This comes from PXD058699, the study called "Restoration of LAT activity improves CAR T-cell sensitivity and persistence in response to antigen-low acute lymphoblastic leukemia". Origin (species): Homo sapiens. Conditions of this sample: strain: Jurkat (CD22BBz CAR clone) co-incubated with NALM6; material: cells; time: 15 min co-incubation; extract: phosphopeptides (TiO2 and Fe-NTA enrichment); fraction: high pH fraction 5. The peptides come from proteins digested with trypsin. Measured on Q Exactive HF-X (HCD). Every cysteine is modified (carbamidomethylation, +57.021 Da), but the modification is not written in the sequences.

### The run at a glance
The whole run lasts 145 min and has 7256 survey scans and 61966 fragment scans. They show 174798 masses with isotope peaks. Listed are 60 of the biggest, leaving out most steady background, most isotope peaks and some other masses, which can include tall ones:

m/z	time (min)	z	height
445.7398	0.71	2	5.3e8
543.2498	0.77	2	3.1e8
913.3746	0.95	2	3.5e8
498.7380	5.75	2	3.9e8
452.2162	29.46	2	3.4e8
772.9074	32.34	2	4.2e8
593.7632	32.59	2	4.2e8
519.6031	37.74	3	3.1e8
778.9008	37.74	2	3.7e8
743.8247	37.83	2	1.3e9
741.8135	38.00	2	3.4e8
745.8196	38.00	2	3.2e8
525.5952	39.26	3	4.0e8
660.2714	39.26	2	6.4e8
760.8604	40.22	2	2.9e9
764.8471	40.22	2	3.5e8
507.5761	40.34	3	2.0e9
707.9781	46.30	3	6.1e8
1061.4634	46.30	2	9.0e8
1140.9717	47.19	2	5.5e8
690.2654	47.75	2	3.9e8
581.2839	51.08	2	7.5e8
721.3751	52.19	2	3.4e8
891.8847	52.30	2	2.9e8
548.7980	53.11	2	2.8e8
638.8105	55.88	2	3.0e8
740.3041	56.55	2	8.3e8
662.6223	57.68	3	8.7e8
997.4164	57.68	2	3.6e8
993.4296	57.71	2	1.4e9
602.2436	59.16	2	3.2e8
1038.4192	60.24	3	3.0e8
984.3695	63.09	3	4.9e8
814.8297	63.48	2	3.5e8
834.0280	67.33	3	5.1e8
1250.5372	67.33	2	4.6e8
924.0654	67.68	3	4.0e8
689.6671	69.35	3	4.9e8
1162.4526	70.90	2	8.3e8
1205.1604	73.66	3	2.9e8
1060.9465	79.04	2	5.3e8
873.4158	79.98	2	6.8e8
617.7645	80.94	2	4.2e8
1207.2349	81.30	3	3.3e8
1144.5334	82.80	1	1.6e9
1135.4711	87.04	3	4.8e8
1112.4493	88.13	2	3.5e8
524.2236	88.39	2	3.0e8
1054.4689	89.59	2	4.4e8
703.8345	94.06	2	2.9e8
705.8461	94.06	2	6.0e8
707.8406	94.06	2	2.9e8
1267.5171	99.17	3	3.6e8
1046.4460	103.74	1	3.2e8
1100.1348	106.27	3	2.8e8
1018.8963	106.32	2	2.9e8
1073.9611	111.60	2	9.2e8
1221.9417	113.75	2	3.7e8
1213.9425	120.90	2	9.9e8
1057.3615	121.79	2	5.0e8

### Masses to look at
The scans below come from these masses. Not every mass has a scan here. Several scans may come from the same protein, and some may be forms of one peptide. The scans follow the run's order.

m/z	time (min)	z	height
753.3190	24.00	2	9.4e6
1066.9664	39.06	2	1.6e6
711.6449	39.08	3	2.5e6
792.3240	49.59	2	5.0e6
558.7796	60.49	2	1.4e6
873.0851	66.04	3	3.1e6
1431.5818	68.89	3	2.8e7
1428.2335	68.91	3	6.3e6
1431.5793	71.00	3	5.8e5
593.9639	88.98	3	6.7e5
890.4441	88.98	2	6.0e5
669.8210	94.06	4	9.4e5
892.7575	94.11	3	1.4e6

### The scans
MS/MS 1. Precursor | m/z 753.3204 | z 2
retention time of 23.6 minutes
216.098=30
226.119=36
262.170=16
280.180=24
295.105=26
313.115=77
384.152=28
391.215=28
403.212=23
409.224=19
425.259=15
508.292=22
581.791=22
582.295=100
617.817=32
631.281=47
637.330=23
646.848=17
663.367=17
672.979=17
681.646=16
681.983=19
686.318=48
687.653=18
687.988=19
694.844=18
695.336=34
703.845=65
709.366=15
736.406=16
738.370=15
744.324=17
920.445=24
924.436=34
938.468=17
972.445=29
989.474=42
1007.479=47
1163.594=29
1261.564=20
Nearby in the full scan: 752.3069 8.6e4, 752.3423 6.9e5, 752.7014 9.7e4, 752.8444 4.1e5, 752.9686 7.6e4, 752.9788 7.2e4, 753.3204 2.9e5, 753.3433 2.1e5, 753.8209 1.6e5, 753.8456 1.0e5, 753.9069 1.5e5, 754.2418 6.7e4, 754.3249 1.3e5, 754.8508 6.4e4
Leading candidate: QSNAS(ph)SDVEVEEK(+4)
Confidence: moderate
Other candidates: QSNASS(ph)DVEVEEK(+4) [very weak]
Same sequence; the site is what is uncertain.
Protein: PC4 and SFRS1-interacting protein (PSIP1, O75475)
Fragment annotation for the first candidate:
b3-17	313.115
y9-98	1007.479
b2	216.098
b4-17	384.152
y3-18	391.215
y8-18	920.445
y2	280.180
y5	637.330
y4	508.292
y3	409.224
y8	938.468
y6	736.406
y2-18	262.170

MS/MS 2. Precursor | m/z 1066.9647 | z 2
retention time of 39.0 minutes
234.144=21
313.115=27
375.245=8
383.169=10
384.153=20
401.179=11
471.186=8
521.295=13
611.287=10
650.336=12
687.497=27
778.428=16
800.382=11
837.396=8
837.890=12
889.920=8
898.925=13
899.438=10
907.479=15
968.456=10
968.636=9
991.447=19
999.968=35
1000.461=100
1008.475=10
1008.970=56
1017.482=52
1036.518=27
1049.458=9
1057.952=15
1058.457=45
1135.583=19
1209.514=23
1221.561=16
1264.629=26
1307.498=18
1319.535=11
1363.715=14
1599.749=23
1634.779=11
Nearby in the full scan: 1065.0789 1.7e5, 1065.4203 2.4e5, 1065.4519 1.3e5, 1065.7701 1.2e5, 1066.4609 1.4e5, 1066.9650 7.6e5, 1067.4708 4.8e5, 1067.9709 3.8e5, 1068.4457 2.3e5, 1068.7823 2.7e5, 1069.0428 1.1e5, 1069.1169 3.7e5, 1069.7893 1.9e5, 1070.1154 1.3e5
Leading candidate: QSNASS(ph)DVEVEEKETSVSK
Confidence: strong
Other candidates: QSNAS(ph)SDVEVEEKETSVSK [very weak]
Same sequence; the site is what is uncertain.
Protein: PC4 and SFRS1-interacting protein (PSIP1, O75475)
Fragment annotation for the first candidate:
prec-17^2	1058.457
b3-17	313.115
y9	1036.518
y11	1264.629
y2	234.144
b4-17	384.153
y10	1135.583
y7	778.428
y8	907.479
prec-18^2	1057.952
y12	1363.715
y5	521.295
y6	650.336
b4	401.179
y15-98	1634.779
b4-18	383.169
b5-17	471.186

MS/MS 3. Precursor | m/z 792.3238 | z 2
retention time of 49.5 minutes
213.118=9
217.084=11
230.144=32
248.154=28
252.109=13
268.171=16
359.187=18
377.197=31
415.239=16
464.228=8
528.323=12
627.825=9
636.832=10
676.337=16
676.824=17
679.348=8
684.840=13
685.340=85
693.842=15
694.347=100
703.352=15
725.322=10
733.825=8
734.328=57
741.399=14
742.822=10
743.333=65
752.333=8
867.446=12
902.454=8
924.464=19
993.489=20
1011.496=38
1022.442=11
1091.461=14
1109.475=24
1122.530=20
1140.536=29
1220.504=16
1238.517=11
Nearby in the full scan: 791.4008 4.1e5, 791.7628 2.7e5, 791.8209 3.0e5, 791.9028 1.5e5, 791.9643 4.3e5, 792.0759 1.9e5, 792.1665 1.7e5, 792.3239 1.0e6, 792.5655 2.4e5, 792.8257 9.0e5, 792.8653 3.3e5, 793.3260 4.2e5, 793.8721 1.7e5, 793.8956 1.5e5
Leading candidate: DK(+4)ESGGS(ph)GSS(ph)LFSR(+6)
Confidence: weak
Other candidates: DK(+4)ESGGS(ph)GS(ph)SLFSR(+6) [very weak]
Same sequence; the site is what is uncertain.
Protein: Monocarboxylate transporter 10 (SLC16A10, Q8TF71)
Fragment annotation for the first candidate:
prec-98^2	743.333
b2-18	230.144
b3	377.197
b2	248.154
y11-98	1109.475
b3-18	359.187
y2	268.171
y3	415.239
y7-98	741.399
y4	528.323
y12-98	1238.517
y10-98	1022.442
b4	464.228

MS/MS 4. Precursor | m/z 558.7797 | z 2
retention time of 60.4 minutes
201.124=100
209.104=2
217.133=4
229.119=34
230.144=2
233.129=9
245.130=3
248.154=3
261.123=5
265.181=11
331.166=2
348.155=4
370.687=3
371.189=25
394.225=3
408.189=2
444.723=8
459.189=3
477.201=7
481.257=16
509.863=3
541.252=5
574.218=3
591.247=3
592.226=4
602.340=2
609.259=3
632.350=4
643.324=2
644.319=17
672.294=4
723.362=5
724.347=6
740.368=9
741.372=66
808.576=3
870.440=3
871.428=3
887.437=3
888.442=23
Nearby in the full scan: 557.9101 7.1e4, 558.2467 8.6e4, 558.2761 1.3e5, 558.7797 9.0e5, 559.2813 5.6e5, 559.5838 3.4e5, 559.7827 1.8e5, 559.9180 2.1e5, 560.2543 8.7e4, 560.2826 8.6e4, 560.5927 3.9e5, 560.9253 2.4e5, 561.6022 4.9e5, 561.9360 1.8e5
Leading candidate: DIFPYSENK(+4)
Confidence: very strong
Protein: PC4 and SFRS1-interacting protein (PSIP1, O75475)
Fragment annotation:
a2	201.124
y6	741.372
b2	229.119
y6^2	371.189
y7	888.442
y5	644.319
y4	481.257
y2	265.181
int PY-28	233.129
y7^2	444.723
int PYSE	477.201
y6-17	724.347
y6-18	723.362
int PY	261.123
int PYS	348.155
int FP-28	217.133
int FP	245.130
y3	394.225
y2-17	248.154
int FPY	408.189

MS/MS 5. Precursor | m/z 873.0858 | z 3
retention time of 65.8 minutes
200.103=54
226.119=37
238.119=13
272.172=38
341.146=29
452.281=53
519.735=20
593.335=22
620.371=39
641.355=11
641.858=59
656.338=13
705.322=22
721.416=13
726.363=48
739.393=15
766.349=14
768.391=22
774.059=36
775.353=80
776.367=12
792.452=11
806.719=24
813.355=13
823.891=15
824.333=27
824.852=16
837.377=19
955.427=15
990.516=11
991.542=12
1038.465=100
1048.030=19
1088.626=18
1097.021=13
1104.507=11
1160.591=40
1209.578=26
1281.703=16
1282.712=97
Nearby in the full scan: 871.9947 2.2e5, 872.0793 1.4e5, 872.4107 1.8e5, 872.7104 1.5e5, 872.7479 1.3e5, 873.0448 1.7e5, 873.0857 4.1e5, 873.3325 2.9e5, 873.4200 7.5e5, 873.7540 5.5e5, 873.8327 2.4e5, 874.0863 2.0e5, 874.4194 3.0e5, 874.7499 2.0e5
Leading candidate: AQPQDS(ph)ATFAHTPPPAQATPAPGFK(+4)
Confidence: weak
Other candidates: AQPQDSAT(ph)FAHTPPPAQATPAPGFK(+4) [very weak]; AQPQDSATFAHT(ph)PPPAQATPAPGFK(+4) [very weak]
Same sequence; the site is what is uncertain.
Protein: Histone-lysine N-methyltransferase SETD1B (SETD1B, Q9UPS6)
Fragment annotation for the first candidate:
y13	1282.712
y13^2	641.858
b2	200.103
y4	452.281
y23-98^2	1160.591
y6	620.371
int QP	226.119
int PQD	341.146
y23^2	1209.578
y23^3	806.719
y12^2	593.335
y21-98^2	1048.030
y7	721.416
y21^2	1097.021
y10	991.542
y20-98^2	990.516
y8	792.452

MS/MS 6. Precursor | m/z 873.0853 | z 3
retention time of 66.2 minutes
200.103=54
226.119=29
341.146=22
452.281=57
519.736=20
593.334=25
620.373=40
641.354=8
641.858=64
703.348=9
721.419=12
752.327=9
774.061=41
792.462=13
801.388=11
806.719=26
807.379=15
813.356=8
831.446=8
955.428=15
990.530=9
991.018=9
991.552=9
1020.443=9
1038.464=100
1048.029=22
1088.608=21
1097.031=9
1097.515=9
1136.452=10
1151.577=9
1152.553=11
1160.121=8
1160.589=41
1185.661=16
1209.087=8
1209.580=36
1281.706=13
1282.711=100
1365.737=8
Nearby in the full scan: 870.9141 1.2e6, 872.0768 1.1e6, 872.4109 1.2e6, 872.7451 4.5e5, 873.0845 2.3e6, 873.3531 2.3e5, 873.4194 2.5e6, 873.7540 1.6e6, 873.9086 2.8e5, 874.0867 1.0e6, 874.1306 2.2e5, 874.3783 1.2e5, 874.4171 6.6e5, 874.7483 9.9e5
Leading candidate: AQPQDS(ph)ATFAHTPPPAQATPAPGFK(+4)
Confidence: weak
Other candidates: AQPQDSAT(ph)FAHTPPPAQATPAPGFK(+4) [very weak]; AQPQDSATFAHT(ph)PPPAQATPAPGFK(+4) [very weak]
Same sequence; the site is what is uncertain.
Protein: Histone-lysine N-methyltransferase SETD1B (SETD1B, Q9UPS6)
Fragment annotation for the first candidate:
y13	1282.711
y13^2	641.858
y4	452.281
b2	200.103
y23-98^2	1160.589
y6	620.373
y23^2	1209.580
int QP	226.119
y23^3	806.719
y12^2	593.334
int PQD	341.146
y21-98^2	1048.029
y11	1088.608
y12	1185.661
y8	792.462
y7	721.419
y22-17^2	1152.553
y21^2	1097.031
y20-98^2	990.530
y10	991.552
y14-18	1365.737

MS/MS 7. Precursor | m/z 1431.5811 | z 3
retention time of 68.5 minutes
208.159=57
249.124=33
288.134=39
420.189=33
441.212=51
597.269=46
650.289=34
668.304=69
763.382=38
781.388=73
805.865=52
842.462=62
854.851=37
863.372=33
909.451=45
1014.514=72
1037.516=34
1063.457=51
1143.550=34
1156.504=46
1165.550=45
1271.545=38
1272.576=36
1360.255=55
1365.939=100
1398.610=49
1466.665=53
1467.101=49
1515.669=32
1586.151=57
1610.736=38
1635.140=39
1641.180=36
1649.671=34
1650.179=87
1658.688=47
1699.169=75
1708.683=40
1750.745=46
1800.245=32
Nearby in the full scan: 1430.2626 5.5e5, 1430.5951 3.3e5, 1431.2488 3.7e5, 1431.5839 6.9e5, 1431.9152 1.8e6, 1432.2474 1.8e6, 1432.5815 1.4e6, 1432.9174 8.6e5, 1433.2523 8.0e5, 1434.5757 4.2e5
Leading candidate: FTGYQAIQQQSSSETEGEGGNTADAS(ph)S(ph)EEEGDR(+6)VEEDGK(+4)
Confidence: weak
Protein: Hepatoma-derived growth factor-related protein 3 (HDGFL3, Q9Y3E1), if the peptide is right
Fragment annotation:
b7	781.388
y9	1014.514
b6	668.304
y7	842.462
y2	208.159
b5	597.269
b10	1165.550
b8	909.451
y15-98	1708.683
b3-18	288.134
b7-18	763.382
y15-98^2	854.851
y11	1272.576
y10	1143.550
b6-18	650.289
b9	1037.516
int GYQA	420.189
b2	249.124

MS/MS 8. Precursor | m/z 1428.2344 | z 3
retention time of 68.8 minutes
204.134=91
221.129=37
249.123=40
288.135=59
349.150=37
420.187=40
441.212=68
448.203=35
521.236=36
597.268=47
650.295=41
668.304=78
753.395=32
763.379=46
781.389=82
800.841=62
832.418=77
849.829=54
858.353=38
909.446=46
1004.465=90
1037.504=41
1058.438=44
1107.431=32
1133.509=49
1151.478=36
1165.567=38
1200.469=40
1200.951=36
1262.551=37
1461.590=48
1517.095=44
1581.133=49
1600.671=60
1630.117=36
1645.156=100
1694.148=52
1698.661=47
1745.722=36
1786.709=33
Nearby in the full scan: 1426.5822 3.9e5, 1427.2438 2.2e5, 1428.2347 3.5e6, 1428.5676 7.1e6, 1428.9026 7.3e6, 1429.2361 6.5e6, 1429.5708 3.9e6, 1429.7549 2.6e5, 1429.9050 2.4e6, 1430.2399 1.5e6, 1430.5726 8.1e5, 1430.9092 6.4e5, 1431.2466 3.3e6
Leading candidate: FTGYQAIQQQSSSETEGEGGNTADAS(ph)S(ph)EEEGDRVEEDGK
Confidence: strong
Protein: Hepatoma-derived growth factor-related protein 3 (HDGFL3, Q9Y3E1)
Fragment annotation:
y2	204.134
y9	1004.465
b7	781.389
b6	668.304
y7	832.418
b3-18	288.135
y15-98^2	849.829
y10	1133.509
b5	597.268
y15-98	1698.661
b8	909.446
b7-18	763.379
b6-18	650.295
b9	1037.504
y23-98^2	1200.469
b2	249.123
int GYQA	420.187
b10	1165.567
int GYQ	349.150
a2	221.129
y11	1262.551
y4	448.203
a7	753.395
y21-98^2	1107.431

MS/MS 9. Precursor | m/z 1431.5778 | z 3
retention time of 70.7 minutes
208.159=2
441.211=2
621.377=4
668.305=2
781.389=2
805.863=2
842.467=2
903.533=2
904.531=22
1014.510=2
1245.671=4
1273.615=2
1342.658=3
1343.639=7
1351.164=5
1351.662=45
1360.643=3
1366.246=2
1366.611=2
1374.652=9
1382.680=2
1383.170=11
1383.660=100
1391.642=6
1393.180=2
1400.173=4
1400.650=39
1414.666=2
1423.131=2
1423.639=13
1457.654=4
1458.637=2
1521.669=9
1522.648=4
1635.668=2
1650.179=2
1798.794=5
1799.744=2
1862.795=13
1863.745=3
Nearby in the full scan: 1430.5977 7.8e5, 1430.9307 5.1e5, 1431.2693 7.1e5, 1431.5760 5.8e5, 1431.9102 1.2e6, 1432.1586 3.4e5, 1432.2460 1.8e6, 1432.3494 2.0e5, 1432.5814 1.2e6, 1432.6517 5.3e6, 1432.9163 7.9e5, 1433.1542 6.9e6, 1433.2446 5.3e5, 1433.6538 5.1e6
Leading candidate: not identified

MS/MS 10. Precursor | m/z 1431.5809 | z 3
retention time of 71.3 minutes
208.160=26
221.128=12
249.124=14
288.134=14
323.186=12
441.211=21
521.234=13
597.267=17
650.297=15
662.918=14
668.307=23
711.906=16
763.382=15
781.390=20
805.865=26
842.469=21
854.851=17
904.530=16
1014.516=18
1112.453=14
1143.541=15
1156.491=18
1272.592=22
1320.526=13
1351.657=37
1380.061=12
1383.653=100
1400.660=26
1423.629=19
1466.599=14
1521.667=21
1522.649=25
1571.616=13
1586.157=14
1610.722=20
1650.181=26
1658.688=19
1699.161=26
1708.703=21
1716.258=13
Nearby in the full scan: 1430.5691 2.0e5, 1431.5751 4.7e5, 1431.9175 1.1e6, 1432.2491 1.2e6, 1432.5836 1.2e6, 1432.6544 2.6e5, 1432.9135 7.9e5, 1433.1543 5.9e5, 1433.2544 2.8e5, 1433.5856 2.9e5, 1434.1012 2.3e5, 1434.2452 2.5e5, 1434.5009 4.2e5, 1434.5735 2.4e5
Compared with scan 8, the neutral mass is about 10.04 Da heavier. The peaks in common include that scan's b2, b5, b6 and b7. Moved by the same mass: that scan's y7 to 842.469, y9 to 1014.516, y10 to 1143.541, y11 to 1272.592.
Leading candidate: FTGYQAIQQQSSSETEGEGGNTADAS(ph)S(ph)EEEGDR(+6)VEEDGK(+4)
Confidence: strong
Protein: Hepatoma-derived growth factor-related protein 3 (HDGFL3, Q9Y3E1)
Fragment annotation:
y2	208.160
b6	668.307
y11	1272.592
y15-98	1708.703
y7	842.469
b7	781.390
y9	1014.516
y15-98^2	854.851
b5	597.267
y10	1143.541
b6-18	650.297
b7-18	763.382
b2	249.124
b3-18	288.134
y21-98^2	1112.453
y25-98^2	1320.526
a2	221.128
y3	323.186

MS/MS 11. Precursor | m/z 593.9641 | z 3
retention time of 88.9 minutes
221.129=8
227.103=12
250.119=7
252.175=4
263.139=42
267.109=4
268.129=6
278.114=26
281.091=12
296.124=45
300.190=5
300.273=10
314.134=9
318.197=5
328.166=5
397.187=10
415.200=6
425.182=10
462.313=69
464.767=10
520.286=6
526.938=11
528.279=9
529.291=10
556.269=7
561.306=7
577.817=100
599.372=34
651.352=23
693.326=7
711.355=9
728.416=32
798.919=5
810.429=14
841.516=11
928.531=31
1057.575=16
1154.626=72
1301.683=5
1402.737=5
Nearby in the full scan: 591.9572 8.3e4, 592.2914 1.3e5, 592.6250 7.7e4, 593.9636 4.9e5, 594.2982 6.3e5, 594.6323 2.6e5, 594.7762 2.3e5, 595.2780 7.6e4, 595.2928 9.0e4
Leading candidate: LS(ph)PTFPESIEHPLAR(+6)
Confidence: very strong
Protein: RNA-binding E3 ubiquitin-protein ligase MEX3C (MEX3C, Q5U5Q3)
Fragment annotation:
y10^2	577.817
y10	1154.626
y4	462.313
int PES-18	296.124
y5	599.372
y6	728.416
y8	928.531
y11^2	651.352
y9	1057.575
int PE	227.103
b2	281.091
y9^2	529.291
y8^2	464.767
b5-98	528.279
int PES	314.134
prec-98^3	561.306
int PESIEH	693.326
y14^3	556.269
y9-18^2	520.286
y5^2	300.190
y12	1402.737
int EH	267.109
y2	252.175

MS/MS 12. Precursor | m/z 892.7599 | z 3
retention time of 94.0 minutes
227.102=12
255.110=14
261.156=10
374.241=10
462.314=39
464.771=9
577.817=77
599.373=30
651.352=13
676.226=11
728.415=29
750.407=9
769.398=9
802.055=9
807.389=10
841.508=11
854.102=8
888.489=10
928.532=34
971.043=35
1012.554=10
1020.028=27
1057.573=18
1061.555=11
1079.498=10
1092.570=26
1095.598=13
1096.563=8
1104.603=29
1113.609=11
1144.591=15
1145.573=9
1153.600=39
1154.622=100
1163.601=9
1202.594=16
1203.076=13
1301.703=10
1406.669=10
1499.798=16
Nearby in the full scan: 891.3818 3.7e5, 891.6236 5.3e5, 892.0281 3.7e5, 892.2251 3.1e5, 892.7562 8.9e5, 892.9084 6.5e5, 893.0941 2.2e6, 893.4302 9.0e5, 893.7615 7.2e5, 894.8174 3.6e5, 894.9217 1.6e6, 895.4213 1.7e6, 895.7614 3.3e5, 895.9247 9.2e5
Against scan 11, this peptide measures about 896.39 Da heavier. Shared peaks include scan 11's y5, y6, y8, y8^2, y9, y10, y10^2 and y11^2.
Leading candidate: GSQPST(ph)PR(+6)LS(ph)PTFPESIEHPLAR(+6)
Confidence: strong
Protein: RNA-binding E3 ubiquitin-protein ligase MEX3C (MEX3C, Q5U5Q3)
Fragment annotation:
y10	1154.622
y10^2	577.817
y4	462.314
y20-98^2	1153.600
y17-98^2	971.043
y8	928.532
y5	599.373
y6	728.415
y17^2	1020.028
y9	1057.573
y20^2	1202.594
y13	1499.798
b3-18	255.110
y11^2	651.352
int PE	227.102
y18-98^2	1061.555
y7	841.508
y11	1301.703
b10-98	1079.498
y8^2	464.771
y20^3	802.055
y13^2	750.407

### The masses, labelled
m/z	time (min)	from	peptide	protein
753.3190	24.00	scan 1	QSNAS(ph)SDVEVEEK(+4) (site uncertain)	PSIP1
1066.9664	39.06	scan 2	QSNASS(ph)DVEVEEKETSVSK (site uncertain)	PSIP1
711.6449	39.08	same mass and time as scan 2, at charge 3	QSNASS(ph)DVEVEEKETSVSK (site uncertain)	PSIP1
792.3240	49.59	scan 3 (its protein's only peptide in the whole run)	DK(+4)ESGGS(ph)GSS(ph)LFSR(+6) (site uncertain)	SLC16A10 (rests on one peptide)
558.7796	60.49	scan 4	DIFPYSENK(+4)	PSIP1
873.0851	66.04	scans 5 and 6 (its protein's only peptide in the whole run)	AQPQDS(ph)ATFAHTPPPAQATPAPGFK(+4) (site uncertain)	SETD1B (rests on one peptide)
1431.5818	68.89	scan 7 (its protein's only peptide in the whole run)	FTGYQAIQQQSSSETEGEGGNTADAS(ph)S(ph)EEEGDR(+6)VEEDGK(+4) (only a guess)	HDGFL3, if the peptide is right (rests on one peptide)
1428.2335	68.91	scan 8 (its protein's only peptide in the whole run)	FTGYQAIQQQSSSETEGEGGNTADAS(ph)S(ph)EEEGDRVEEDGK	HDGFL3 (rests on one peptide)
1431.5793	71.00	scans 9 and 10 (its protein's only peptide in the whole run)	FTGYQAIQQQSSSETEGEGGNTADAS(ph)S(ph)EEEGDR(+6)VEEDGK(+4)	HDGFL3 (rests on one peptide)
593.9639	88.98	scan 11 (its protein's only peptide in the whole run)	LS(ph)PTFPESIEHPLAR(+6)	MEX3C (rests on one peptide)
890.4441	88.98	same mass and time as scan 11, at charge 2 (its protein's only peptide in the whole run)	LS(ph)PTFPESIEHPLAR(+6)	MEX3C (rests on one peptide)
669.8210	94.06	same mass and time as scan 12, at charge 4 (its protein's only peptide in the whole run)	GSQPST(ph)PR(+6)LS(ph)PTFPESIEHPLAR(+6)	MEX3C (rests on one peptide)
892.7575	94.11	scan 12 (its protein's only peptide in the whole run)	GSQPST(ph)PR(+6)LS(ph)PTFPESIEHPLAR(+6)	MEX3C (rests on one peptide)

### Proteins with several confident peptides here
- Scans 1, 2 and 4: 3 peptides of PC4 and SFRS1-interacting protein (PSIP1, O75475). These scans cover residues 57-65 and 101-119 of its 530 residues.
- Scans 11 and 12: 2 peptides of RNA-binding E3 ubiquitin-protein ligase MEX3C (MEX3C, Q5U5Q3). These scans cover residues 536-558 of its 659 residues.